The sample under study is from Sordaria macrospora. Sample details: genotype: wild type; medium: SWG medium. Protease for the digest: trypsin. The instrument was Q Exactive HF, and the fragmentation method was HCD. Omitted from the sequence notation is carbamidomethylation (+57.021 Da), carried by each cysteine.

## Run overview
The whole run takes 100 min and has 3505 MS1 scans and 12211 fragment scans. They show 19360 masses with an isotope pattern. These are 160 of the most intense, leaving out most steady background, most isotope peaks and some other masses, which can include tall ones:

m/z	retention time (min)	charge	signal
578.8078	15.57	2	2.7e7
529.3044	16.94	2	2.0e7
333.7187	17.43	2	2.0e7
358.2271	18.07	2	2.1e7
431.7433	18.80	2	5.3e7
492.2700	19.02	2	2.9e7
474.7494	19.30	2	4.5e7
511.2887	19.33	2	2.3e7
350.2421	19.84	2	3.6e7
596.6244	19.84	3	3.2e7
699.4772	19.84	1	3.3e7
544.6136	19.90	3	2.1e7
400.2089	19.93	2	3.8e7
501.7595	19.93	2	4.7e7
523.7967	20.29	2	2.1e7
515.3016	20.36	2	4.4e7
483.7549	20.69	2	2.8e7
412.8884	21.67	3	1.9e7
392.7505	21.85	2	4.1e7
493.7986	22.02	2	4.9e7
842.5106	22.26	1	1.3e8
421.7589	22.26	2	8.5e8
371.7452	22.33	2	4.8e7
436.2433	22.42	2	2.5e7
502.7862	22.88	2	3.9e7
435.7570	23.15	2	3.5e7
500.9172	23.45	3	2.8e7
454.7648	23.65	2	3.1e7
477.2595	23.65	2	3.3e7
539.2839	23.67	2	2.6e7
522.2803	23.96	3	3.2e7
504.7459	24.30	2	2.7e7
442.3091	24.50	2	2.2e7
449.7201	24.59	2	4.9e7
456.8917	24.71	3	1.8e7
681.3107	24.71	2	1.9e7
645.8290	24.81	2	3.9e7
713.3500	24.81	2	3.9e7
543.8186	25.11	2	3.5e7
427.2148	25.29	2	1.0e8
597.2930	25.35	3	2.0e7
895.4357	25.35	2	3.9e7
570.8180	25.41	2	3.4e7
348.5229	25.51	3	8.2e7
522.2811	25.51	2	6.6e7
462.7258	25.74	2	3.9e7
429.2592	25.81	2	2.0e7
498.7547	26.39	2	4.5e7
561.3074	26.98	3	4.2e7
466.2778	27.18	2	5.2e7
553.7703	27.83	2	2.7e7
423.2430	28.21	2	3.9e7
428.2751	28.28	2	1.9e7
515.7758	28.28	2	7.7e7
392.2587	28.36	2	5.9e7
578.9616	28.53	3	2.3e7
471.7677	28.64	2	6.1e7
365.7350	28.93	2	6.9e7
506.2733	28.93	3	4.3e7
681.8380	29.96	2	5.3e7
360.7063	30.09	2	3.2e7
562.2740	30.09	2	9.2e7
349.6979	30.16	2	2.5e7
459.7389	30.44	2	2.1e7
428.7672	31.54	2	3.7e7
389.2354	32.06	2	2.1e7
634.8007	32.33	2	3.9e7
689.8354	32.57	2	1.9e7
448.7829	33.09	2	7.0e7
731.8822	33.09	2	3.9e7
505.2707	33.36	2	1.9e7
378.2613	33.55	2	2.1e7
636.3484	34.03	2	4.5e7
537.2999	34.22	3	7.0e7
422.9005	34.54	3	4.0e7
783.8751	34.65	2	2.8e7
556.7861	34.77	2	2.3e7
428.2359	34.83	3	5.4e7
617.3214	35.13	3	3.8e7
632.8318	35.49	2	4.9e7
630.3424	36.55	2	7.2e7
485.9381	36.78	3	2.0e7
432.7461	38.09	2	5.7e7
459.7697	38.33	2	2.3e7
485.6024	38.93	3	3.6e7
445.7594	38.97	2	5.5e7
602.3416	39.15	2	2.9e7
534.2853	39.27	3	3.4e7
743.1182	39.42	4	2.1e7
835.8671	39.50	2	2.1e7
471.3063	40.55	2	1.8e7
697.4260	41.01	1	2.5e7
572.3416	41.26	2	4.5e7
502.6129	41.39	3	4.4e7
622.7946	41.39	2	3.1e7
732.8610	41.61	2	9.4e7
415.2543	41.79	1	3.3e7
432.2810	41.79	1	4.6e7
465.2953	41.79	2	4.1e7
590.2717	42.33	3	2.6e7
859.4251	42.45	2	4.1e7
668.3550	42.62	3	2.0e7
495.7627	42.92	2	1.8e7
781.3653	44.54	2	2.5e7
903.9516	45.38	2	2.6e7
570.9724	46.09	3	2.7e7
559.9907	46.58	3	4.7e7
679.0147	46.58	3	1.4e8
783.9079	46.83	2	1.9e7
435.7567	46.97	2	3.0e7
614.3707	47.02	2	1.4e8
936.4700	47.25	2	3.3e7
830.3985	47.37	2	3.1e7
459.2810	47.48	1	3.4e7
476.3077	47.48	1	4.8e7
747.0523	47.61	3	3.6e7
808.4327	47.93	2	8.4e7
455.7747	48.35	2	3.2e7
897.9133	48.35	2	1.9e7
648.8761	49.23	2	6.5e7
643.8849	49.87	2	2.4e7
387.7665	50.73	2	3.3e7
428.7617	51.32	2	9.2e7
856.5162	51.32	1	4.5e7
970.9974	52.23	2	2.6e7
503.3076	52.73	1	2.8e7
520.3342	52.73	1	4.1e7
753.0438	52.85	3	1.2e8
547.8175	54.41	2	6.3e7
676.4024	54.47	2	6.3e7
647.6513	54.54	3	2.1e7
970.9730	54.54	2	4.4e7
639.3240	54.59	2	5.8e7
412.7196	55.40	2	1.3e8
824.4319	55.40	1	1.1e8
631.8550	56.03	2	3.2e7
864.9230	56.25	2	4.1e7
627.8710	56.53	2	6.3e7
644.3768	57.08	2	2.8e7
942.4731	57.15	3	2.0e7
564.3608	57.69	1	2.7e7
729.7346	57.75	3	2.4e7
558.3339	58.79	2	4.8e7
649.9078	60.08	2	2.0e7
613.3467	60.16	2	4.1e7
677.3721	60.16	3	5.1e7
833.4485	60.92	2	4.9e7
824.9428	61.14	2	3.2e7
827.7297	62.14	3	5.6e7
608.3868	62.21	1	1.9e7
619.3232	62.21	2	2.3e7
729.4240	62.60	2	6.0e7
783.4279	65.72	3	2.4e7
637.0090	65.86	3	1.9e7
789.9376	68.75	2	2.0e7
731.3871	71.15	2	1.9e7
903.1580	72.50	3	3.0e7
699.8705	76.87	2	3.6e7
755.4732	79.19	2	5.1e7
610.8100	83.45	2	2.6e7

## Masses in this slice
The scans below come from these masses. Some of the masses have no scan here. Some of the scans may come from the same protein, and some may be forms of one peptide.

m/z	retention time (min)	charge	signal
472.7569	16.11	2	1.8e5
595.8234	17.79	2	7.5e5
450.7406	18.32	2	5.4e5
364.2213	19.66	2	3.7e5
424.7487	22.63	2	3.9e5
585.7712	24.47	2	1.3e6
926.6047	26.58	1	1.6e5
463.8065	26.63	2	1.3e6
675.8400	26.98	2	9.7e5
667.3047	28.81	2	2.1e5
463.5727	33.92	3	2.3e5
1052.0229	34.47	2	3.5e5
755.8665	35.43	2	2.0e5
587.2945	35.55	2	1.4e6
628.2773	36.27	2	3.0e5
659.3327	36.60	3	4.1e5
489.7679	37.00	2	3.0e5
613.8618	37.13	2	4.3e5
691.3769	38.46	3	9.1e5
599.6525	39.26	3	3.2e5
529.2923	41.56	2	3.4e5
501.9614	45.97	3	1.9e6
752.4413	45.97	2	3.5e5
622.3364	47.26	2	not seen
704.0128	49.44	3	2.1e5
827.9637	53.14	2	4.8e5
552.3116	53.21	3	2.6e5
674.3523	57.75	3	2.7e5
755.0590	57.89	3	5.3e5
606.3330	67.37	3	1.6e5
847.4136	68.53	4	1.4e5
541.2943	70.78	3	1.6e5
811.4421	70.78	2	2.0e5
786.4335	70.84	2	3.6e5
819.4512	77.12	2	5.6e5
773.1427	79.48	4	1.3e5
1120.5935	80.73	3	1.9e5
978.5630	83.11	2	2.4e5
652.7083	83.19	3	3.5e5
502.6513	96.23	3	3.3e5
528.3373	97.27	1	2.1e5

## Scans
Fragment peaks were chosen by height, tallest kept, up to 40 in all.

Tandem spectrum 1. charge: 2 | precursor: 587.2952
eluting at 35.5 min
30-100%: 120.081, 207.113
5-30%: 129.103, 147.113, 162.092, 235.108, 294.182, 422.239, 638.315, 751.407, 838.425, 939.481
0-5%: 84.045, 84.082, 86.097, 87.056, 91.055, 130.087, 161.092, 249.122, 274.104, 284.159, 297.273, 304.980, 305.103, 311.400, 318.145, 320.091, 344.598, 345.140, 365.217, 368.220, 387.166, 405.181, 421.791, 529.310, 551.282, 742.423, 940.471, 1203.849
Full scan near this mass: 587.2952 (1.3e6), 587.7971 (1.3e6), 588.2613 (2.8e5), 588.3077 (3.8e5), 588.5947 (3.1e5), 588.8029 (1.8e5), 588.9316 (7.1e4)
Annotation: 147.113 -> y1, 294.182 -> y2, 365.217 -> y3, 422.239 -> y4, 551.282 -> y5, 638.315 -> y6, 751.407 -> y7, 838.425 -> y8, 939.481 -> y9, 235.108 -> b2, 129.103 -> y1-H2O, 130.087 -> y1-NH3, 318.145 -> b3-H2O, 405.181 -> b4-H2O, 207.113 -> a2, 249.122 -> FT internal, 274.104 -> SEG internal, 345.140 -> SEGA internal, 84.045 -> imm E-H2O, 84.082 -> imm K-NH3, 86.097 -> imm L/I, 120.081 -> imm F
Possible sequences:
#1 SFTSLSEGAFK - high, 99%
Source protein: F-actin-capping protein subunit alpha (SMACR_06334, A0A8S8ZZZ7)

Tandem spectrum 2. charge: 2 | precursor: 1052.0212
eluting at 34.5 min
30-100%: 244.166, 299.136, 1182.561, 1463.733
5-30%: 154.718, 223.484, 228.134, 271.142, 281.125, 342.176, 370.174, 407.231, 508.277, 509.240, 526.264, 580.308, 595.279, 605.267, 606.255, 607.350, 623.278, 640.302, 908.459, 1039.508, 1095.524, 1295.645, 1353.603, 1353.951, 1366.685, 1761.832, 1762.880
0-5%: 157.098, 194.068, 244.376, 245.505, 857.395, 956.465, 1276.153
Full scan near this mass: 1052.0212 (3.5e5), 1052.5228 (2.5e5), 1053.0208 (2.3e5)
Annotation: 244.166 -> y2, 407.231 -> y3, 508.277 -> y4, 607.350 -> y5, 1182.561 -> y11, 1295.645 -> y12, 1366.685 -> y13, 1463.733 -> y14, 228.134 -> b3, 342.176 -> b4, 526.264 -> b6, 640.302 -> b7, 509.240 -> b6-NH3, 623.278 -> b7-NH3, 157.098 -> GV internal, 271.142 -> GVN internal, 281.125 -> NPS-H2O internal, 299.136 -> NPS internal, 370.174 -> SNPA internal, 580.308 -> PSNPAL internal
Possible sequences:
#1 AGVNPSNPALSSTANDVTYPK - high, 99%
Source protein: Uncharacterized protein (SMACR_08759, A0A8S8ZF92)

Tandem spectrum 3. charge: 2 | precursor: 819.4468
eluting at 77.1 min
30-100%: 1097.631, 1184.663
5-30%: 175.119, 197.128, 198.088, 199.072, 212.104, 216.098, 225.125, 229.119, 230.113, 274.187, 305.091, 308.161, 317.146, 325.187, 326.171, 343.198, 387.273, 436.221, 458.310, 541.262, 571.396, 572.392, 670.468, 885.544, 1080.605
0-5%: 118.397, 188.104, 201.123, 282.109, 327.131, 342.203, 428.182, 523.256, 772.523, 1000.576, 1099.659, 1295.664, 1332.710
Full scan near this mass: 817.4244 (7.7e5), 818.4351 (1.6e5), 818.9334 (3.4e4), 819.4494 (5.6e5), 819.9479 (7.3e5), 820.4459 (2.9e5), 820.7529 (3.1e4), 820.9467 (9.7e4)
Annotation: 175.119 -> y1, 274.187 -> y2, 387.273 -> y3, 458.310 -> y4, 571.396 -> y5, 670.468 -> y6, 885.544 -> y8, 1000.576 -> y9, 1097.631 -> y10, 1184.663 -> y11, 225.125 -> b2, 326.171 -> b3, 541.262 -> b5, 1080.605 -> y10-NH3, 308.161 -> b3-H2O, 436.221 -> b4-H2O, 523.256 -> b5-H2O, 197.128 -> a2, 188.104 -> QS-CO internal, 198.088 -> QS-H2O internal, 201.123 -> TV internal, 212.104 -> TQ-H2O internal, 216.098 -> QS internal, 230.113 -> TQ internal, 317.146 -> TQS internal, 325.187 -> LTQ-H2O internal, 327.131 -> PDN internal, 343.198 -> LTQ internal
Possible sequences:
#1 (pyro)-QLTQSPDNTVLALVR - high, 99%
Source protein: NAD(P)-binding protein (SMACR_07893, A0A8S8ZHY4)

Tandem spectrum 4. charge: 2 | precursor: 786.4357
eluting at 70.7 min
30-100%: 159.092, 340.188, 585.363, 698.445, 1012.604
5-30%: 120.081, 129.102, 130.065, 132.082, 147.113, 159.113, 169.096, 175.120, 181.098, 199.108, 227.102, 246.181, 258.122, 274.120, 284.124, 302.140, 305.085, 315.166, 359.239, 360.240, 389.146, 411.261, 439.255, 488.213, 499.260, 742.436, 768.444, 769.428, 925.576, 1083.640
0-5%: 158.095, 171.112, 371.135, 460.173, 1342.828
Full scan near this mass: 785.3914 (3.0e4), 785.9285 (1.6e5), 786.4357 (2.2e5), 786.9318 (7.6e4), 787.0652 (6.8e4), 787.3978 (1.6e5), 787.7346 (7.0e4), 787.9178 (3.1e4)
Annotation: 147.113 -> y1, 246.181 -> y2, 585.363 -> y5, 698.445 -> y6, 925.576 -> y8, 1012.604 -> y9, 1083.640 -> y10, 488.213 -> b4, 129.102 -> y1-H2O, 169.096 -> b2-H2O, 284.124 -> b3-H2O, 159.113 -> a2, 199.108 -> PE-CO internal, 227.102 -> PE internal, 258.122 -> WA internal, 315.166 -> SNI internal, 340.188 -> LPE internal, 371.135 -> SDW-H2O internal, 389.146 -> SDW internal, 439.255 -> PELV internal, 159.092 -> imm W
Possible sequences:
#1 VSDWASNILPELVK selected as M+1 - high, 99%
Source protein: Uncharacterized protein (SMACR_01113, A0A8S8ZP34)

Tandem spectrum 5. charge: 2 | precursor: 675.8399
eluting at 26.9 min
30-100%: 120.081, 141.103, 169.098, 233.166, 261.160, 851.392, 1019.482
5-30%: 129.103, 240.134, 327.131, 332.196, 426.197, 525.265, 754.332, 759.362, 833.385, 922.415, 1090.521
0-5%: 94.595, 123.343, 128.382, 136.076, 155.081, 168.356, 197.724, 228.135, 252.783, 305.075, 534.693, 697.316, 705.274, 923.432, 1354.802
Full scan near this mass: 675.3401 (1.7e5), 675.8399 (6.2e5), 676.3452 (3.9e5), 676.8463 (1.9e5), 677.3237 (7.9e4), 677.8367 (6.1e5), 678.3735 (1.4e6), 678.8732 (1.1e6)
Annotation: 525.265 -> y5, 697.316 -> y7, 754.332 -> y8, 851.392 -> y9, 426.197 -> y9++, 922.415 -> y10, 1019.482 -> y11, 1090.521 -> y12, 261.160 -> b2, 332.196 -> b3, 129.103 -> y1-H2O, 833.385 -> y9-H2O, 233.166 -> a2, 141.103 -> AP-CO internal, 155.081 -> PG internal, 169.098 -> AP internal, 240.134 -> APA internal, 327.131 -> PGGD internal, 120.081 -> imm F, 136.076 -> imm Y
Possible sequences:
#1 FIAPAPGGDGTGYK - high, 99%
Source protein: Uncharacterized protein (SMACR_08759, A0A8S8ZF92)

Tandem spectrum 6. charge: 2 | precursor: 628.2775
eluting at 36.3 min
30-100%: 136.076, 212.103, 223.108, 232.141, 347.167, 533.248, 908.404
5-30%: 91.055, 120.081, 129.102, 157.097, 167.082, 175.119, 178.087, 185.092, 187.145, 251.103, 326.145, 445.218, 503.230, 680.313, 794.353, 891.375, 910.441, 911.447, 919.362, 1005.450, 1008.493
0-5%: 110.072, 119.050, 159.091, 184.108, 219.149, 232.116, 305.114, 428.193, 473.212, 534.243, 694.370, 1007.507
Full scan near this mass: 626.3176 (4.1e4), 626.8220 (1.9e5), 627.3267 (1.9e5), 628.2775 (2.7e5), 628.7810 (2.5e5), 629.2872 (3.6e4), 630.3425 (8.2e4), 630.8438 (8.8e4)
Annotation: 175.119 -> y1, 232.141 -> y2, 347.167 -> y3, 533.248 -> y4, 680.313 -> y5, 794.353 -> y6, 908.404 -> y7, 1005.450 -> y8, 503.230 -> y8++, 251.103 -> b2, 891.375 -> b7-H2O, 223.108 -> a2, 157.097 -> SP-CO internal, 167.082 -> SP-H2O internal, 184.108 -> PN-CO internal, 185.092 -> SP internal, 212.103 -> PN internal, 326.145 -> PNN internal, 473.212 -> PNNF internal, 120.081 -> imm F, 136.076 -> imm Y, 159.091 -> imm W
Possible sequences:
#1 YSPNNFWN(deam)GR - high, 99%
Source protein: F-actin-capping protein subunit alpha (SMACR_06334, A0A8S8ZZZ7)

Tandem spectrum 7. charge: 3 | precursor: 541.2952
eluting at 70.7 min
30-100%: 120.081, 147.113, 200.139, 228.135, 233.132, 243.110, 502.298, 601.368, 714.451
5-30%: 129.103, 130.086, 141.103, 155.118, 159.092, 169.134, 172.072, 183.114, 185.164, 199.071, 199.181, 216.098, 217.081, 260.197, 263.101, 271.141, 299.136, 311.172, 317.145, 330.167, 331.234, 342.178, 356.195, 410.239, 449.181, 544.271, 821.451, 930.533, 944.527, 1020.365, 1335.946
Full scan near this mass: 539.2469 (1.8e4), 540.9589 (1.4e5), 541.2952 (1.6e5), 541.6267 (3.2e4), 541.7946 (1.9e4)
Annotation: 147.113 -> y1, 260.197 -> y2, 331.234 -> y3, 502.298 -> y5, 601.368 -> y6, 714.451 -> y7, 930.533 -> y9, 228.135 -> b2, 544.271 -> b5, 129.103 -> y1-H2O, 130.086 -> y1-NH3, 200.139 -> a2, 172.072 -> GN internal, 199.071 -> SE-H2O internal, 216.098 -> SQ internal, 217.081 -> SE internal, 243.110 -> GNA internal, 271.141 -> VGN internal, 299.136 -> SQT-H2O internal, 317.145 -> SQT internal, 330.167 -> SEL internal, 342.178 -> VGNA internal, 356.195 -> GNAL internal, 120.081 -> imm F
Possible sequences:
#1 NISQTFSELVGNALK selected as M+1 - high, 99%
Source protein: Uncharacterized protein (SMACR_01113, A0A8S8ZP34)

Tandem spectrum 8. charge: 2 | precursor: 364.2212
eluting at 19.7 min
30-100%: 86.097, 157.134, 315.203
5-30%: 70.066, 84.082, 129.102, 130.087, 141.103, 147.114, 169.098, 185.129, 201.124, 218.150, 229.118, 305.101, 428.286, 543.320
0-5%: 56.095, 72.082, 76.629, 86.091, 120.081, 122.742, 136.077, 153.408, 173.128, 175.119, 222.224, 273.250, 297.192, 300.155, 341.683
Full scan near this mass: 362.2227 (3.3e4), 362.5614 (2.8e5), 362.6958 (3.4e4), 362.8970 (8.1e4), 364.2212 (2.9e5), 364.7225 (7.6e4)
Annotation: 147.114 -> y1, 218.150 -> y2, 315.203 -> y3, 428.286 -> y4, 543.320 -> y5, 185.129 -> b2, 300.155 -> b3, 129.102 -> y1-H2O, 130.087 -> y1-NH3, 201.124 -> y2-NH3, 297.192 -> y3-H2O, 157.134 -> a2, 141.103 -> PA-CO internal, 169.098 -> PA internal, 229.118 -> LD internal, 70.066 -> imm P, 84.082 -> imm K-NH3, 86.097 -> imm L/I
Possible sequences:
#1 ALDIPAK - high, 99%
Source protein: Vacuolar protein sorting-associated protein 29 (SMACR_02505, A0A8S8ZA87)

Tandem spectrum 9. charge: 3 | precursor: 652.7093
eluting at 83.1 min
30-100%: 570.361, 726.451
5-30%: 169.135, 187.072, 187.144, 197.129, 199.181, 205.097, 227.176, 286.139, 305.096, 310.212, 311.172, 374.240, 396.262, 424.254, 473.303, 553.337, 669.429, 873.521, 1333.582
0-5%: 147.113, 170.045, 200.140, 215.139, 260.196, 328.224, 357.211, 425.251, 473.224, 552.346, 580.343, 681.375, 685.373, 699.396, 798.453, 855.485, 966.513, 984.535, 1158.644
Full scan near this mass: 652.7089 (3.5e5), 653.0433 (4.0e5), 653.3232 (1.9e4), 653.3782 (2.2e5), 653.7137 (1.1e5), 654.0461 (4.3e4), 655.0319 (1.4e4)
Annotation: 147.113 -> y1, 260.196 -> y2, 374.240 -> y3, 473.303 -> y4, 570.361 -> y5, 669.429 -> y6, 726.451 -> y7, 873.521 -> y8, 1158.644 -> y11, 227.176 -> b2, 328.224 -> b3, 699.396 -> b6, 798.453 -> b7, 855.485 -> b8, 984.535 -> b9, 357.211 -> y3-NH3, 553.337 -> y5-NH3, 685.373 -> y13-NH3++, 310.212 -> b3-H2O, 552.346 -> b5-H2O, 681.375 -> b6-H2O, 966.513 -> b9-H2O, 199.181 -> a2, 169.135 -> VP-CO internal, 187.072 -> GE internal, 187.144 -> LT-CO internal, 197.129 -> VP internal, 205.097 -> FG internal, 215.139 -> LT internal, 286.139 -> EVG internal, 311.172 -> PVN internal, 424.254 -> PVNL internal, 473.224 -> TLEE internal
Possible sequences:
#1 LLTLEEVGEVFGVPVNLK - high, 99%
Source protein: Translin (SMACR_06546, A0A8S8ZUJ5)

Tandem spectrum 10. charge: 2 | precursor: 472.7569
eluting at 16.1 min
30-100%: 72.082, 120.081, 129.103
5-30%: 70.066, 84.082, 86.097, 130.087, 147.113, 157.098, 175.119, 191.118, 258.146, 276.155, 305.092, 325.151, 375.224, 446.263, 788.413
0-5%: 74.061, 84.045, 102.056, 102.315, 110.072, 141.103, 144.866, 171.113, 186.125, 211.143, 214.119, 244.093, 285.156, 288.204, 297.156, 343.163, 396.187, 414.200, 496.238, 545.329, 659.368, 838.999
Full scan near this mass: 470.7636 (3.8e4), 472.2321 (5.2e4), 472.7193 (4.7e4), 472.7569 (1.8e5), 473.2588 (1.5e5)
Annotation: 147.113 -> y1, 276.155 -> y2, 375.224 -> y3, 446.263 -> y4, 545.329 -> y5, 659.368 -> y6, 788.413 -> y7, 157.098 -> b2, 130.087 -> y1-NH3, 129.103 -> a2, 258.146 -> a3, 171.113 -> VA internal, 186.125 -> NV-CO internal, 214.119 -> NV internal, 244.093 -> EN internal, 285.156 -> NVA internal, 325.151 -> VEN-H2O internal, 343.163 -> VEN internal, 414.200 -> ENVA internal, 72.082 -> imm V, 84.045 -> imm E-H2O, 84.082 -> imm K-NH3, 102.056 -> imm E
Possible sequences:
#1 GVENVAVEK - high, 99%
Source protein: Vacuolar protein sorting-associated protein 29 (SMACR_02505, A0A8S8ZA87)

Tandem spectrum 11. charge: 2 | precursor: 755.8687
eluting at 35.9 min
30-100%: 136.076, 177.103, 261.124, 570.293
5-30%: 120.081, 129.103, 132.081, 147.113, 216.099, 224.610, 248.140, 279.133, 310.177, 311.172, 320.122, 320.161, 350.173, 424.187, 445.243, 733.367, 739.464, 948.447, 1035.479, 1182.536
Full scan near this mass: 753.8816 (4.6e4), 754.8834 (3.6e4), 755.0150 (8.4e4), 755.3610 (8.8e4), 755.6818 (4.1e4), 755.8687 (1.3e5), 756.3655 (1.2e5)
Annotation: 147.113 -> y1, 310.177 -> y2, 570.293 -> y4, 948.447 -> y7, 1035.479 -> y8, 129.103 -> y1-H2O, 311.172 -> b3-H2O, 216.099 -> SQ internal, 261.124 -> YP internal, 424.187 -> YPY internal, 120.081 -> imm F, 136.076 -> imm Y
Possible sequences:
#1 LSQFSSQYPYYK - high, 99%
Source protein: Translin (SMACR_06546, A0A8S8ZUJ5)

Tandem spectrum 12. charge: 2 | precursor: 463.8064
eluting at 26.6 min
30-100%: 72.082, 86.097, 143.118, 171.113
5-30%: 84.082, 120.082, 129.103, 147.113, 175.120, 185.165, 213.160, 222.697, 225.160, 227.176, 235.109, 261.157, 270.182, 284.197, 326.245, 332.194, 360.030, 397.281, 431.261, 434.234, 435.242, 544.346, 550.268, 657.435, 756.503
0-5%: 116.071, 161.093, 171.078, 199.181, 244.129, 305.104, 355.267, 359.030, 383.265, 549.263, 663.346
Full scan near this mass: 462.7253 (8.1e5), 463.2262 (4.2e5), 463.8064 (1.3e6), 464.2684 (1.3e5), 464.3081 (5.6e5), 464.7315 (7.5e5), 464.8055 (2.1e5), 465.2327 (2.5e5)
Annotation: 147.113 -> y1, 261.157 -> y2, 332.194 -> y3, 431.261 -> y4, 544.346 -> y5, 657.435 -> y6, 756.503 -> y7, 171.113 -> b2, 270.182 -> b3, 383.265 -> b4, 129.103 -> y1-H2O, 244.129 -> y2-NH3, 143.118 -> a2, 185.165 -> VI-CO internal, 199.181 -> II-CO internal, 213.160 -> VI internal, 227.176 -> II internal, 284.197 -> AVI internal, 326.245 -> VII internal, 397.281 -> AVII internal, 72.082 -> imm V, 84.082 -> imm K-NH3, 86.097 -> imm L/I
Possible sequences:
#1 VAVIIVANK - high, 99%
Source protein: F-actin-capping protein subunit alpha (SMACR_06334, A0A8S8ZZZ7)

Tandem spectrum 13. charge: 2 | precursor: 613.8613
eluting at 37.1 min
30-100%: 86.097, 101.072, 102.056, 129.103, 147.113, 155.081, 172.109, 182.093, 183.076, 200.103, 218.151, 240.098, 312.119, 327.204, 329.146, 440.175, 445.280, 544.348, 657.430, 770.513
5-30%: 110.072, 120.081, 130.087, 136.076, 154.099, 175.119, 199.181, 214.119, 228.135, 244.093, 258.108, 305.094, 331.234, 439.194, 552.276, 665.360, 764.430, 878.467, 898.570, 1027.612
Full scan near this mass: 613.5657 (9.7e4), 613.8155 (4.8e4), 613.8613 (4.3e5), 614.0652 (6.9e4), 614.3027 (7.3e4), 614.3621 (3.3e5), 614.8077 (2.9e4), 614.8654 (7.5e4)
Annotation: 147.113 -> y1, 218.151 -> y2, 331.234 -> y3, 445.280 -> y4, 544.348 -> y5, 657.430 -> y6, 770.513 -> y7, 898.570 -> y8, 1027.612 -> y9, 200.103 -> b2, 329.146 -> b3, 129.103 -> y1-H2O, 130.087 -> y1-NH3, 182.093 -> b2-H2O, 183.076 -> b2-NH3, 312.119 -> b3-NH3, 439.194 -> b4-H2O, 440.175 -> b4-NH3, 552.276 -> b5-H2O, 665.360 -> b6-H2O, 764.430 -> b7-H2O, 878.467 -> b8-H2O, 101.072 -> a1, 172.109 -> a2, 214.119 -> VN internal, 228.135 -> NL internal, 240.098 -> EQ-H2O internal, 258.108 -> EQ internal, 327.204 -> IVN internal, 86.097 -> imm L/I, 102.056 -> imm E
Possible sequences:
#1 QAEQIIVNLAK - high, 99%
Source protein: Uncharacterized protein (SMACR_01113, A0A8S8ZP34)

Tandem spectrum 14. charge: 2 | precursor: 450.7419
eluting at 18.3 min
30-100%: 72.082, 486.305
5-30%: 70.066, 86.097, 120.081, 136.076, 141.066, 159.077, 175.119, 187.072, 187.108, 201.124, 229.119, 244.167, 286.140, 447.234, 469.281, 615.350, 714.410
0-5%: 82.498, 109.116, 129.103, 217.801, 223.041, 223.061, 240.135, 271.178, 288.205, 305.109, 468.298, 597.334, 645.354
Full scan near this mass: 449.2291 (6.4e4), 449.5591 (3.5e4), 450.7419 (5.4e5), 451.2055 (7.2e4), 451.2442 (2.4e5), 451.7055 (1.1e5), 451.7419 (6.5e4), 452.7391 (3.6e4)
Annotation: 175.119 -> y1, 288.205 -> y2, 486.305 -> y4, 615.350 -> y5, 714.410 -> y6, 187.072 -> b2, 286.140 -> b3, 271.178 -> y2-NH3, 468.298 -> y4-H2O, 469.281 -> y4-NH3, 597.334 -> y5-H2O, 159.077 -> a2, 201.124 -> VE-CO internal, 229.119 -> VE internal, 70.066 -> imm P, 72.082 -> imm V, 86.097 -> imm L/I
Possible sequences:
#1 ADVEPTLR - high, 99%
Source protein: Prefoldin subunit 3 (SMACR_03704, A0A8S9A2M7)

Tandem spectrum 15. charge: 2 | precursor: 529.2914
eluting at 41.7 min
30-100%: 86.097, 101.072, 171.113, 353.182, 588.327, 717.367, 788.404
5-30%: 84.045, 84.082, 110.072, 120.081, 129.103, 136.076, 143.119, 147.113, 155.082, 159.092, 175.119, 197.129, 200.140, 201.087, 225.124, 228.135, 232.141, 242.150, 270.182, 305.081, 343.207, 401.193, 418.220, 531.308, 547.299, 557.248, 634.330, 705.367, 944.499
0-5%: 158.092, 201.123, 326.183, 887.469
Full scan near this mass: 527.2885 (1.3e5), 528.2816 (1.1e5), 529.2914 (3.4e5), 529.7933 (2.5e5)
Annotation: 175.119 -> y1, 232.141 -> y2, 418.220 -> y3, 531.308 -> y4, 588.327 -> y5, 717.367 -> y6, 788.404 -> y7, 887.469 -> y8, 944.499 -> y9, 171.113 -> b2, 270.182 -> b3, 158.092 -> y1-NH3, 401.193 -> y3-NH3, 143.119 -> a2, 201.087 -> AE internal, 228.135 -> GVA internal, 84.045 -> imm E-H2O, 86.097 -> imm L/I, 159.092 -> imm W
Possible sequences:
#1 LGVAEGIWGR - fairly high, 90%
Source protein: Thioredoxin domain-containing protein (SMACR_00107, A0A8S8ZVR6)

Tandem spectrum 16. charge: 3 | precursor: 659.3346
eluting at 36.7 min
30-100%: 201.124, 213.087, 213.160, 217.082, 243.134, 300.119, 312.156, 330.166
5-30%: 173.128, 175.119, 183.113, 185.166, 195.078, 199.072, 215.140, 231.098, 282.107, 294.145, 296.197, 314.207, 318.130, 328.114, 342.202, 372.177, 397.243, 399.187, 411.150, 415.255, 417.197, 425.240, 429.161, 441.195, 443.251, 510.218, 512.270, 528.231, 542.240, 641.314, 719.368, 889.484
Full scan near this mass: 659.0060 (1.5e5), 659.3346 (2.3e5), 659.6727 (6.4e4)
Annotation: 175.119 -> y1, 719.368 -> y6, 889.484 -> y8, 201.124 -> a2
Possible sequences:
#1 EVSEDVKDALGLTEDAKR selected as M+1 - low, 50%
Source protein: Uncharacterized protein (SMACR_01113, A0A8S8ZP34), if the peptide is right

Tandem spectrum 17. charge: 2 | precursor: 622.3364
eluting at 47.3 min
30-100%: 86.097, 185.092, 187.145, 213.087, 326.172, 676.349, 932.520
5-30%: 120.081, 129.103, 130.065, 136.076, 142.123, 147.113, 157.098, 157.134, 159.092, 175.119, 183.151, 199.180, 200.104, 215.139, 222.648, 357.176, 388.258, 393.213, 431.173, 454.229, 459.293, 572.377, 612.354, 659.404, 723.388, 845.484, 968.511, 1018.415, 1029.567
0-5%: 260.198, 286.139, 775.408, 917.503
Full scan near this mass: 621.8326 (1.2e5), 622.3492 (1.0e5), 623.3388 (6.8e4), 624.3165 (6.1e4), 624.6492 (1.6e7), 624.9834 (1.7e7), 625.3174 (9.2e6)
Annotation: 147.113 -> y1, 393.213 -> y3, 676.349 -> y5, 917.503 -> y7, 326.172 -> b3, 129.103 -> y1-H2O, 612.354 -> y5-CH4SO, 183.151 -> a2, 357.176 -> DLQ internal, 431.173 -> PWM(ox) internal, 454.229 -> PDLQ internal, 86.097 -> imm L/I, 159.092 -> imm W
Possible sequences:
#1 IPDLQPWM(ox)VK selected as M+1 - very low, 35%
Source protein: HpcH/HpaI aldolase/citrate lyase domain-containing protein (SMACR_02816, A0A8S9A1U6), if the peptide is right

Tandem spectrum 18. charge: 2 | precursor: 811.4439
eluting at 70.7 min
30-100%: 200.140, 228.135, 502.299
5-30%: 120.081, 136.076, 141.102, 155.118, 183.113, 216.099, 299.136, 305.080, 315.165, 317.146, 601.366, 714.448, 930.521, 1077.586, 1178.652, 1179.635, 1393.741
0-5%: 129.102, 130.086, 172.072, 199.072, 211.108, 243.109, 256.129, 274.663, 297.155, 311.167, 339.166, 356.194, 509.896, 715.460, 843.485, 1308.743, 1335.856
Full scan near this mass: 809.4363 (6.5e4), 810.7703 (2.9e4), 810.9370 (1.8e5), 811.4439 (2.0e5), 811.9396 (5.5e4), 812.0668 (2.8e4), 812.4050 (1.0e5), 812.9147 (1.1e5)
Annotation: 502.299 -> y5, 601.366 -> y6, 714.448 -> y7, 843.485 -> y8, 930.521 -> y9, 1077.586 -> y10, 1178.652 -> y11, 1393.741 -> y13, 228.135 -> b2, 315.165 -> b3, 129.102 -> y1-H2O, 130.086 -> y1-NH3, 211.108 -> b2-NH3, 297.155 -> b3-H2O, 200.140 -> a2, 172.072 -> GN internal, 216.099 -> SQ internal, 243.109 -> GNA internal, 299.136 -> SQT-H2O internal, 317.146 -> SQT internal, 356.194 -> GNAL internal, 120.081 -> imm F
Possible sequences:
#1 NISQTFSELVGNALK selected as M+1 - fairly high, 90%
Source protein: Uncharacterized protein (SMACR_01113, A0A8S8ZP34)

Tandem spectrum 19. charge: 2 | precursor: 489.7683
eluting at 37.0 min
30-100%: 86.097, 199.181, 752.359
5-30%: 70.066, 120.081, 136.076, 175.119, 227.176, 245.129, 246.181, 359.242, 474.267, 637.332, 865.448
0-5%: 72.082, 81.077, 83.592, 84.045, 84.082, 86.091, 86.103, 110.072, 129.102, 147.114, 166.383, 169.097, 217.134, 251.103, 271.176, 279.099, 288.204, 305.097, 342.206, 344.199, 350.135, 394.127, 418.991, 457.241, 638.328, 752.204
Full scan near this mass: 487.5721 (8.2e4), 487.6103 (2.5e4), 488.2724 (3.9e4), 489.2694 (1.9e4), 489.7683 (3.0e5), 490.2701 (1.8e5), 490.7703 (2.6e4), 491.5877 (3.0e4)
Annotation: 175.119 -> y1, 288.204 -> y2, 359.242 -> y3, 474.267 -> y4, 637.332 -> y5, 752.359 -> y6, 865.448 -> y7, 227.176 -> b2, 342.206 -> b3, 271.176 -> y2-NH3, 457.241 -> y4-NH3, 199.181 -> a2, 251.103 -> DY-CO internal, 279.099 -> DY internal, 350.135 -> YDA internal, 394.127 -> DYD internal, 86.097 -> imm L/I, 136.076 -> imm Y
Possible sequences:
#1 LLDYDALR - high, 99%
Source protein: BAR domain-containing protein (SMACR_03144, A0A8S9A0L1)

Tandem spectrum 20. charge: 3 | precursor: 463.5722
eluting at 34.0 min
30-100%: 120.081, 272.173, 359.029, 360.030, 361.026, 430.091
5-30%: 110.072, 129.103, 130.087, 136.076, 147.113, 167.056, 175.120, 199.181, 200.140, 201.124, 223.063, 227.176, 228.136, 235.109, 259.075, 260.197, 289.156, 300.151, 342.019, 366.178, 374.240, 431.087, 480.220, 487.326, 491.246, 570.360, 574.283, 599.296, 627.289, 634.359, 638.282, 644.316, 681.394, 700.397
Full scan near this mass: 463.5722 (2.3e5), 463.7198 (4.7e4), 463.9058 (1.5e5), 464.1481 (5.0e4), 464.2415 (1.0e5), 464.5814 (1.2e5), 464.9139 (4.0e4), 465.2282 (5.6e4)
Annotation: 147.113 -> y1, 260.197 -> y2, 374.240 -> y3, 487.326 -> y4, 634.359 -> y5, 366.178 -> b3, 480.220 -> b5, 627.289 -> b6, 129.103 -> y1-H2O, 130.087 -> y1-NH3, 570.360 -> y5-CH4SO, 201.124 -> a2, 599.296 -> a6, 110.072 -> imm H, 120.081 -> imm F
Possible sequences:
#1 DLHGGFQM(ox)LNLK - high, 99%
Source protein: Translin (SMACR_06546, A0A8S8ZUJ5)

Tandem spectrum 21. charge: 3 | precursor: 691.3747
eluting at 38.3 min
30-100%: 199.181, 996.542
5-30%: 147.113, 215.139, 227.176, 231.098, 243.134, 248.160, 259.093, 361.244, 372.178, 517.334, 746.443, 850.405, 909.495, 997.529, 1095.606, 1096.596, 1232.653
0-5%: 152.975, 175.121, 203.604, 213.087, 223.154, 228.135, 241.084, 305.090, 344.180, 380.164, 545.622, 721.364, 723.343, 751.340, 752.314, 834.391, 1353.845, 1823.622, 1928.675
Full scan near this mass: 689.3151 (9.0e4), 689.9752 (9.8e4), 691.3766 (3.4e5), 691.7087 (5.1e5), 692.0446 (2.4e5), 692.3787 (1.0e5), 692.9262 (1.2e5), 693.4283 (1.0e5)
Annotation: 147.113 -> y1, 248.160 -> y2, 361.244 -> y3, 517.334 -> y5, 746.443 -> y7, 909.495 -> y8, 996.542 -> y9, 1095.606 -> y10, 1232.653 -> y11, 227.176 -> b2, 199.181 -> a2, 215.139 -> LT internal, 228.135 -> LN internal, 231.098 -> EE-CO internal, 241.084 -> EE-H2O internal, 243.134 -> IE internal, 259.093 -> EE internal, 372.178 -> IEE internal
Possible sequences:
#1 IIEELNQHVSYTQGVLTK - high, 99%
Source protein: Translin (SMACR_06546, A0A8S8ZUJ5)

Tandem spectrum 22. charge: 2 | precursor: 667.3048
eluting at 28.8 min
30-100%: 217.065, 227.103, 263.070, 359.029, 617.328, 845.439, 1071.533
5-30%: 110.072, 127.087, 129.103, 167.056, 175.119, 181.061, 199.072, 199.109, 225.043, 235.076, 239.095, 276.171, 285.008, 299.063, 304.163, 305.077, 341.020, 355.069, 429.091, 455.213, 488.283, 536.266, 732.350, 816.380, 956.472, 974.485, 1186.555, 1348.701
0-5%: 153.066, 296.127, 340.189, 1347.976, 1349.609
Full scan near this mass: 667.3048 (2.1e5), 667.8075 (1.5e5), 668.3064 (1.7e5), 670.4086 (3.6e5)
Annotation: 175.119 -> y1, 304.163 -> y2, 488.283 -> y4, 617.328 -> y5, 732.350 -> y6, 845.439 -> y7, 974.485 -> y8, 1071.533 -> y9, 536.266 -> y9++, 1186.555 -> y10, 263.070 -> b2, 956.472 -> y8-H2O, 199.072 -> b2-CH4SO, 296.127 -> b3-CH4SO, 235.076 -> a2, 199.109 -> PE-CO internal, 227.103 -> PE internal, 340.189 -> PEL internal, 455.213 -> DPEL internal
Possible sequences:
#1 M(ox)DPELDEAIER - high, 99%
Source protein: HpcH/HpaI aldolase/citrate lyase domain-containing protein (SMACR_02816, A0A8S9A1U6)

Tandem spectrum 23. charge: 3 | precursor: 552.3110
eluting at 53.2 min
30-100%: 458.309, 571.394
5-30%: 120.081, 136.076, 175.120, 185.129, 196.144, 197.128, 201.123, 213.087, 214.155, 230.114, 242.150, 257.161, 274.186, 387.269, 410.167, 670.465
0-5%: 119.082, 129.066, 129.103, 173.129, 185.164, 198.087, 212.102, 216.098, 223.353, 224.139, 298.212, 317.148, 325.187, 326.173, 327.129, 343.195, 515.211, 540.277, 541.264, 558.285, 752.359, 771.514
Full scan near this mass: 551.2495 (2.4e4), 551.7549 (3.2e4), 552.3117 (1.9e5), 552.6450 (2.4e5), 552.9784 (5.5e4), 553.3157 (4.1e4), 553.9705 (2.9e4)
Against scan 3, this peptide measures about 17.03 Da heavier. Shared peaks include that scan's y1, y2, y3, y4, y5 and y6. Moved by the same mass: that scan's b2 to 242.150, b3 to 343.195, b5 to 558.285.
Annotation: 175.120 -> y1, 274.186 -> y2, 387.269 -> y3, 458.309 -> y4, 571.394 -> y5, 670.465 -> y6, 771.514 -> y7, 242.150 -> b2, 343.195 -> b3, 558.285 -> b5, 257.161 -> y2-NH3, 224.139 -> b2-H2O, 325.187 -> b3-H2O, 326.173 -> b3-NH3, 540.277 -> b5-H2O, 541.264 -> b5-NH3, 752.359 -> b7-H2O, 214.155 -> a2, 173.129 -> TV-CO internal, 185.129 -> LA internal, 198.087 -> QS-H2O internal, 201.123 -> TV internal, 212.102 -> TQ-H2O internal, 213.087 -> PD internal, 216.098 -> QS internal, 230.114 -> TQ internal, 298.212 -> LAL internal, 317.148 -> TQS internal, 327.129 -> PDN internal
Possible sequences:
#1 QLTQSPDNTVLALVR - high, 99%
Source protein: NAD(P)-binding protein (SMACR_07893, A0A8S8ZHY4)

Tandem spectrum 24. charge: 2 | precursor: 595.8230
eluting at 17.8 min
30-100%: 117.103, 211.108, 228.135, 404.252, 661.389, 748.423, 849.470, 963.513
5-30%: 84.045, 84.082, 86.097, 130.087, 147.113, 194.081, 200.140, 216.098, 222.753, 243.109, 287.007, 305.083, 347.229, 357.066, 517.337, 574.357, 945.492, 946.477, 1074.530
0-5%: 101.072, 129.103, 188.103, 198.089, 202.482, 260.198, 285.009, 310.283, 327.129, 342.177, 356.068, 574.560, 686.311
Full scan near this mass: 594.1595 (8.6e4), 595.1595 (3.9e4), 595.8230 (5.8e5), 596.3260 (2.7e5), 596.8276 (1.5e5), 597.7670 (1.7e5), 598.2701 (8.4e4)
Annotation: 147.113 -> y1, 260.198 -> y2, 347.229 -> y3, 404.252 -> y4, 517.337 -> y5, 574.357 -> y6, 661.389 -> y7, 748.423 -> y8, 849.470 -> y9, 963.513 -> y10, 228.135 -> b2, 342.177 -> b3, 129.103 -> y1-H2O, 130.087 -> y1-NH3, 211.108 -> b2-NH3, 200.140 -> a2, 188.103 -> NT-CO internal, 198.089 -> NT-H2O internal, 216.098 -> NT internal, 243.109 -> QN internal, 84.045 -> imm Q-NH3, 84.082 -> imm K-NH3, 86.097 -> imm L/I, 101.072 -> imm Q
Possible sequences:
#1 VQNTSSGLGSIK - high, 99%
Source protein: NAD(P)-binding protein (SMACR_07893, A0A8S8ZHY4)

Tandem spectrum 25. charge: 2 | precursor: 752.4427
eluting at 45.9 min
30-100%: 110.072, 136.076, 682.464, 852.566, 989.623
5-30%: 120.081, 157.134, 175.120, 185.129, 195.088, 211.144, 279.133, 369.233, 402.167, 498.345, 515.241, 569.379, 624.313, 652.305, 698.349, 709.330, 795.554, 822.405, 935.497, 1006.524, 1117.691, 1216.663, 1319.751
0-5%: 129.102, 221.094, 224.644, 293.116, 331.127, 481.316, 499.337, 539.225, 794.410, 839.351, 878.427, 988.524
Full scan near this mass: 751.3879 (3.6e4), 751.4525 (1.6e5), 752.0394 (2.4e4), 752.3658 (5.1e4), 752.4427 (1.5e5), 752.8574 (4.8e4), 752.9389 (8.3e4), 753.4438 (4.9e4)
Annotation: 175.120 -> y1, 498.345 -> y4, 569.379 -> y5, 682.464 -> y6, 795.554 -> y7, 852.566 -> y8, 989.623 -> y9, 1117.691 -> y11, 1319.751 -> y13, 185.129 -> b2, 515.241 -> b6, 652.305 -> b7, 709.330 -> b8, 822.405 -> b9, 935.497 -> b10, 1006.524 -> b11, 1216.663 -> b13, 481.316 -> y4-NH3, 988.524 -> b11-H2O, 157.134 -> a2, 624.313 -> a7, 195.088 -> HG internal, 211.144 -> PL internal, 331.127 -> DSGA internal, 110.072 -> imm H
Possible sequences:
#1 ALDSGAHGILAPLIR - fairly high, 90%
Source protein: HpcH/HpaI aldolase/citrate lyase domain-containing protein (SMACR_02816, A0A8S9A1U6)

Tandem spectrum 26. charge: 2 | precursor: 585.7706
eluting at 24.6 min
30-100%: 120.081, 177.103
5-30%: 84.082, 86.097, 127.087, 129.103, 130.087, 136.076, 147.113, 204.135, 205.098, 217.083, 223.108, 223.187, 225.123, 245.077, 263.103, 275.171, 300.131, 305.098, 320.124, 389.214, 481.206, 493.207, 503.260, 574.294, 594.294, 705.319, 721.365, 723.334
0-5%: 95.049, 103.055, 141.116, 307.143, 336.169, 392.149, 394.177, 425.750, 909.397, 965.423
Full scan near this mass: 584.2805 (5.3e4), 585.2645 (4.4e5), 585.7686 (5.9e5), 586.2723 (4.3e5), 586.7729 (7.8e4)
Annotation: 147.113 -> y1, 204.135 -> y2, 275.171 -> y3, 389.214 -> y4, 503.260 -> y5, 574.294 -> y6, 721.365 -> y7, 965.423 -> y9, 205.098 -> b2, 320.124 -> b3, 129.103 -> y1-H2O, 130.087 -> y1-NH3, 177.103 -> a2, 217.083 -> DE-CO internal, 245.077 -> DE internal, 263.103 -> FD internal, 300.131 -> ANN internal, 84.082 -> imm K-NH3, 120.081 -> imm F
Possible sequences:
#1 GFDEFANNAGK selected as M+1 - high, 99%
Source protein: Uncharacterized protein (SMACR_01113, A0A8S8ZP34)

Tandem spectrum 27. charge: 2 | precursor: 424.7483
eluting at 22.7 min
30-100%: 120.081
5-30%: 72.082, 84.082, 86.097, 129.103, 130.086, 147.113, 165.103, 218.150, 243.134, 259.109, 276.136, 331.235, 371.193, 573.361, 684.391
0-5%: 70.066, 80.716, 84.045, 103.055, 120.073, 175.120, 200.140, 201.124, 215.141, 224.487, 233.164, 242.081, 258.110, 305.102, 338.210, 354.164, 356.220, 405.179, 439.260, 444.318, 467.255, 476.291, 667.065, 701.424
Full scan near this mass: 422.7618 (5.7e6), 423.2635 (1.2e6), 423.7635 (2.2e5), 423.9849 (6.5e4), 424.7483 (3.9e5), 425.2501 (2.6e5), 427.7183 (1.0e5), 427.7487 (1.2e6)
Annotation: 147.113 -> y1, 218.150 -> y2, 331.235 -> y3, 444.318 -> y4, 573.361 -> y5, 701.424 -> y6, 276.136 -> b2, 405.179 -> b3, 129.103 -> y1-H2O, 130.086 -> y1-NH3, 200.140 -> y2-H2O, 201.124 -> y2-NH3, 684.391 -> y6-NH3, 259.109 -> b2-NH3, 215.141 -> EL-CO internal, 243.134 -> EL internal, 258.110 -> QE internal, 338.210 -> ELI-H2O internal, 356.220 -> ELI internal, 371.193 -> QEL internal, 84.045 -> imm E-H2O, 84.082 -> imm K-NH3, 86.097 -> imm L/I, 120.081 -> imm F
Possible sequences:
#1 FQELIAK - high, 99%
Source protein: Prefoldin subunit 3 (SMACR_03704, A0A8S9A2M7)

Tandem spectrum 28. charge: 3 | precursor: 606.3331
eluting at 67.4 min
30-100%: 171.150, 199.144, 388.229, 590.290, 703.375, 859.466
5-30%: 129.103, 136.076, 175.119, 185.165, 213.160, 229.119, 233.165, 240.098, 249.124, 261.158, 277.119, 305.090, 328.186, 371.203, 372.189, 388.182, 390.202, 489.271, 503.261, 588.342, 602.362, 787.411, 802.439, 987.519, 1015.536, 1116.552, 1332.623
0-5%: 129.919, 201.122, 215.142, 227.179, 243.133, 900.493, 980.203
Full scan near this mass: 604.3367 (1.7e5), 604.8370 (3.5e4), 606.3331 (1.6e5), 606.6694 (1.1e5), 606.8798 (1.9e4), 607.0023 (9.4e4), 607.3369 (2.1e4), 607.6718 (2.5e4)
Annotation: 175.119 -> y1, 388.229 -> y3, 503.261 -> y4, 590.290 -> y5, 703.375 -> y6, 802.439 -> y7, 859.466 -> y8, 987.519 -> y9, 1116.552 -> y10, 199.144 -> b2, 328.186 -> b3, 588.342 -> b5, 1015.536 -> b9, 371.203 -> y3-NH3, 171.150 -> a2, 185.165 -> VL-CO internal, 201.122 -> LS internal, 213.160 -> VL internal, 229.119 -> VE internal, 233.165 -> FL-CO internal, 243.133 -> LE internal, 249.124 -> EF-CO internal, 261.158 -> FL internal, 277.119 -> EF internal, 372.189 -> EFL-H2O internal, 390.202 -> EFL internal, 489.271 -> VEFL internal
Possible sequences:
#1 VVEFLLEQGVLSDNVR - high, 99%
Source protein: NAD(P)-binding protein (SMACR_07893, A0A8S8ZHY4)

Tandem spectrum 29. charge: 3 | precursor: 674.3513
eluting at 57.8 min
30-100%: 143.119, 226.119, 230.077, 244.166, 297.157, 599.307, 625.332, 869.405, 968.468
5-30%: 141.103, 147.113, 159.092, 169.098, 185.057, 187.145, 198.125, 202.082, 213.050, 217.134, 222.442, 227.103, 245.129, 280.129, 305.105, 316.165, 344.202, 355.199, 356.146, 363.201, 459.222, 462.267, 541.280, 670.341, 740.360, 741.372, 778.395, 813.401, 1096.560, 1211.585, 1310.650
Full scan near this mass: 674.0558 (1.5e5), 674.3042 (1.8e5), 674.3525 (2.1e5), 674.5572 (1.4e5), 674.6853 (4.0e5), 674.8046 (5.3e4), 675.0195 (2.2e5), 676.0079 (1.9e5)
Annotation: 363.201 -> y3, 462.267 -> y4, 625.332 -> y5, 740.360 -> y6, 869.405 -> y7, 968.468 -> y8, 1096.560 -> y9, 1211.585 -> y10, 1310.650 -> y11, 813.401 -> y14++, 245.129 -> y2-NH3, 143.119 -> a2, 297.157 -> PQA internal, 316.165 -> APF internal, 459.222 -> PFVD internal, 541.280 -> PQAPF internal
Possible sequences:
#1 GIPQAPFVDKVEDYVTSR - high, 99%
Source protein: Prefoldin subunit 3 (SMACR_03704, A0A8S9A2M7)

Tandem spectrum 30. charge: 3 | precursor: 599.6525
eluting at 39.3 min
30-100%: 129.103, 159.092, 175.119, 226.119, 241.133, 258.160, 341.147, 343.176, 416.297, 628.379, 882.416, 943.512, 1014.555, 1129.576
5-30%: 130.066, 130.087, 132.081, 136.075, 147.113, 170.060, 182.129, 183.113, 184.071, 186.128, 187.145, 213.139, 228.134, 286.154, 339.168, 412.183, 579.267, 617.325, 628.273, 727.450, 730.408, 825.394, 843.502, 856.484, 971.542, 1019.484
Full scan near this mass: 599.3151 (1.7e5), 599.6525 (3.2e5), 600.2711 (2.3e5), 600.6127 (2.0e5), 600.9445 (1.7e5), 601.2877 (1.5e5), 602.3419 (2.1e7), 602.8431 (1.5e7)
Annotation: 175.119 -> y1, 416.297 -> y3, 628.379 -> y5, 727.450 -> y6, 856.484 -> y7, 943.512 -> y8, 1014.555 -> y9, 1129.576 -> y10, 286.154 -> b2, 343.176 -> b3, 258.160 -> a2, 226.119 -> PQ internal, 341.147 -> PQD internal, 412.183 -> PQDA internal, 159.092 -> imm W
Possible sequences:
#1 WVGVPQDASEVPDLKR selected as M+1 - high, 99%
Source protein: Thioredoxin domain-containing protein (SMACR_00107, A0A8S8ZVR6)

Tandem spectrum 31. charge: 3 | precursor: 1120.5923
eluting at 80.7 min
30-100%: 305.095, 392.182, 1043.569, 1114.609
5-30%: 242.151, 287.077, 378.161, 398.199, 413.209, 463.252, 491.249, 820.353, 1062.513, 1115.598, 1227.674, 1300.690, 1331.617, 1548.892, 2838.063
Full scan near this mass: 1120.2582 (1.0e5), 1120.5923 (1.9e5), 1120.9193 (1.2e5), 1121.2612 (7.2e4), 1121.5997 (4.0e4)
Annotation: 1043.569 -> y9, 1114.609 -> y10, 1227.674 -> y11, 392.182 -> b3, 491.249 -> b4, 1300.690 -> b12, 463.252 -> a4, 242.151 -> LQ internal
Possible sequences:
#1 IDYVINNAGINLSSQNSSLQLAPDDLLETIK selected as M+1 - low, 55%
Source protein: NAD(P)-binding protein (SMACR_07893, A0A8S8ZHY4), if the peptide is right

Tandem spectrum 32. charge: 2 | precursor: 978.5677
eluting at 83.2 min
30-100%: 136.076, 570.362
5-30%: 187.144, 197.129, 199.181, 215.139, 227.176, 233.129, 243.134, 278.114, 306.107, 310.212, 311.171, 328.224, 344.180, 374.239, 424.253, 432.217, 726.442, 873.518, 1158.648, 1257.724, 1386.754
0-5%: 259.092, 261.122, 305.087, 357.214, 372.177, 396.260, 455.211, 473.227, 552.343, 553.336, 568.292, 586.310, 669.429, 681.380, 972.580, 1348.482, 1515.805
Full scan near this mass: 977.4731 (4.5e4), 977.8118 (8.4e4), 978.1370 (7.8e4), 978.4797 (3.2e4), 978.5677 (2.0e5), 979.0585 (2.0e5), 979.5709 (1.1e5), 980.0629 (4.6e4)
The same neutral mass as scan 9, at another charge and at about the same time. Shared peaks include that scan's b2, b3, y3, y5, y6, y7, y8 and y11.
Annotation: 374.239 -> y3, 570.362 -> y5, 669.429 -> y6, 726.442 -> y7, 873.518 -> y8, 972.580 -> y9, 1158.648 -> y11, 1257.724 -> y12, 1515.805 -> y14, 227.176 -> b2, 328.224 -> b3, 1386.754 -> b13, 357.214 -> y3-NH3, 553.336 -> y5-NH3, 310.212 -> b3-H2O, 552.343 -> b5-H2O, 681.380 -> b6-H2O, 199.181 -> a2, 187.144 -> LT-CO internal, 197.129 -> VP internal, 215.139 -> LT internal, 243.134 -> LE internal, 259.092 -> EE internal, 311.171 -> PVN internal, 344.180 -> TLE internal, 372.177 -> LEE internal, 424.253 -> PVNL internal, 473.227 -> TLEE internal
Possible sequences:
#1 LLTLEEVGEVFGVPVNLK - fairly high, 90%
Source protein: Translin (SMACR_06546, A0A8S8ZUJ5)

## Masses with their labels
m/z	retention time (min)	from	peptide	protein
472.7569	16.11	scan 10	GVENVAVEK	Vacuolar protein sorting-associated protein 29 (A0A8S8ZA87)
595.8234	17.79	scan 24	VQNTSSGLGSIK	NAD(P)-binding protein (A0A8S8ZHY4)
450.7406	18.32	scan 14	ADVEPTLR	Prefoldin subunit 3 (A0A8S9A2M7)
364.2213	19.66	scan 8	ALDIPAK	Vacuolar protein sorting-associated protein 29 (A0A8S8ZA87)
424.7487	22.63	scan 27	FQELIAK	Prefoldin subunit 3 (A0A8S9A2M7)
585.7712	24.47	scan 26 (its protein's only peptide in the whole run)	GFDEFANNAGK selected as M+1	Uncharacterized protein (A0A8S8ZP34) (rests on one peptide)
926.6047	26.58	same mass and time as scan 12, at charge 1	VAVIIVANK	F-actin-capping protein subunit alpha (A0A8S8ZZZ7)
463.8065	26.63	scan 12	VAVIIVANK	F-actin-capping protein subunit alpha (A0A8S8ZZZ7)
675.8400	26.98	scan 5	FIAPAPGGDGTGYK	Uncharacterized protein (A0A8S8ZF92)
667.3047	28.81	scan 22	M(ox)DPELDEAIER	HpcH/HpaI aldolase/citrate lyase domain-containing protein (A0A8S9A1U6)
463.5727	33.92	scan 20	DLHGGFQM(ox)LNLK	Translin (A0A8S8ZUJ5)
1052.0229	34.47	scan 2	AGVNPSNPALSSTANDVTYPK	Uncharacterized protein (A0A8S8ZF92)
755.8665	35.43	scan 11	LSQFSSQYPYYK	Translin (A0A8S8ZUJ5)
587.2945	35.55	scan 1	SFTSLSEGAFK	F-actin-capping protein subunit alpha (A0A8S8ZZZ7)
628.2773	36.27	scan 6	YSPNNFWN(deam)GR	F-actin-capping protein subunit alpha (A0A8S8ZZZ7)
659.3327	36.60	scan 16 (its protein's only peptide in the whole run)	EVSEDVKDALGLTEDAKR selected as M+1 (uncertain)	Uncharacterized protein (A0A8S8ZP34), if the peptide is right (rests on one peptide)
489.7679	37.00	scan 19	LLDYDALR	BAR domain-containing protein (A0A8S9A0L1)
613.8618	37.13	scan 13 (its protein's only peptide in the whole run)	QAEQIIVNLAK	Uncharacterized protein (A0A8S8ZP34) (rests on one peptide)
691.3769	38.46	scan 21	IIEELNQHVSYTQGVLTK	Translin (A0A8S8ZUJ5)
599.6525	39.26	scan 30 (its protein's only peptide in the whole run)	WVGVPQDASEVPDLKR selected as M+1	Thioredoxin domain-containing protein (A0A8S8ZVR6) (rests on one peptide)
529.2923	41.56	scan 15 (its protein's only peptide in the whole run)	LGVAEGIWGR	Thioredoxin domain-containing protein (A0A8S8ZVR6) (rests on one peptide)
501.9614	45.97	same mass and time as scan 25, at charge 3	ALDSGAHGILAPLIR	HpcH/HpaI aldolase/citrate lyase domain-containing protein (A0A8S9A1U6)
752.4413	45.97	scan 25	ALDSGAHGILAPLIR	HpcH/HpaI aldolase/citrate lyase domain-containing protein (A0A8S9A1U6)
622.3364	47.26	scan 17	IPDLQPWM(ox)VK selected as M+1 (only a guess)	HpcH/HpaI aldolase/citrate lyase domain-containing protein (A0A8S9A1U6), if the peptide is right
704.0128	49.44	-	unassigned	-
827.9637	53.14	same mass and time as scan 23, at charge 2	QLTQSPDNTVLALVR	NAD(P)-binding protein (A0A8S8ZHY4)
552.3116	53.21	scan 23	QLTQSPDNTVLALVR	NAD(P)-binding protein (A0A8S8ZHY4)
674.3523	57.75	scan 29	GIPQAPFVDKVEDYVTSR	Prefoldin subunit 3 (A0A8S9A2M7)
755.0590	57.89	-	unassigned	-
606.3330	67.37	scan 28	VVEFLLEQGVLSDNVR	NAD(P)-binding protein (A0A8S8ZHY4)
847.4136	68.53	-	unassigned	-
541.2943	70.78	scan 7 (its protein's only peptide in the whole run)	NISQTFSELVGNALK selected as M+1	Uncharacterized protein (A0A8S8ZP34) (rests on one peptide)
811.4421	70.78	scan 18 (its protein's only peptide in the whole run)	NISQTFSELVGNALK selected as M+1	Uncharacterized protein (A0A8S8ZP34) (rests on one peptide)
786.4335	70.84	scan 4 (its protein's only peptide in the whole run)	VSDWASNILPELVK selected as M+1	Uncharacterized protein (A0A8S8ZP34) (rests on one peptide)
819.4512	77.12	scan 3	(pyro)-QLTQSPDNTVLALVR	NAD(P)-binding protein (A0A8S8ZHY4)
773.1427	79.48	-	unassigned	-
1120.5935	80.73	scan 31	IDYVINNAGINLSSQNSSLQLAPDDLLETIK selected as M+1 (uncertain)	NAD(P)-binding protein (A0A8S8ZHY4), if the peptide is right
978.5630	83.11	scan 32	LLTLEEVGEVFGVPVNLK	Translin (A0A8S8ZUJ5)
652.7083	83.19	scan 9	LLTLEEVGEVFGVPVNLK	Translin (A0A8S8ZUJ5)
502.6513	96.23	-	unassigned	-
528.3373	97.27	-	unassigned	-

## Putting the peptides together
- Scans 1, 6 and 12: 3 peptides of F-actin-capping protein subunit alpha (SMACR_06334, A0A8S8ZZZ7). These scans cover residues 143-161 and 229-239 of its 273 residues.
- Scans 2 and 5: 2 peptides of Uncharacterized protein (SMACR_08759, A0A8S8ZF92). These scans cover residues 67-87 and 201-214 of its 247 residues.
- Scans 3, 23, 24 and 28: 3 peptides of NAD(P)-binding protein (SMACR_07893, A0A8S8ZHY4). These scans cover residues 20-34 and 119-146 of its 239 residues. Scan 31 may belong here too.
- Scans 4, 7, 13, 18 and 26: 4 peptides of Uncharacterized protein (SMACR_01113, A0A8S8ZP34). These scans cover residues 13-23, 74-99 and 126-139 of its 265 residues. Scan 16 may belong here too.
- Scans 8 and 10: 2 peptides of Vacuolar protein sorting-associated protein 29 (SMACR_02505, A0A8S8ZA87). These scans cover residues 17-23 and 205-213 of its 245 residues.
- Scans 9, 11, 20, 21 and 32: 4 peptides of Translin (SMACR_06546, A0A8S8ZUJ5). These scans cover residues 31-48, 78-89, 126-143 and 191-202 of its 239 residues.
- Scans 14, 27 and 29: 3 peptides of Prefoldin subunit 3 (SMACR_03704, A0A8S9A2M7). These scans cover residues 25-50 and 52-58 of its 207 residues.
- Scans 15 and 30: 2 peptides of Thioredoxin domain-containing protein (SMACR_00107, A0A8S8ZVR6). These scans cover residues 166-175 and 231-246 of its 273 residues.
- Scans 22 and 25: 2 peptides of HpcH/HpaI aldolase/citrate lyase domain-containing protein (SMACR_02816, A0A8S9A1U6). These scans cover residues 133-147 and 240-250 of its 315 residues. Scan 17 may belong here too.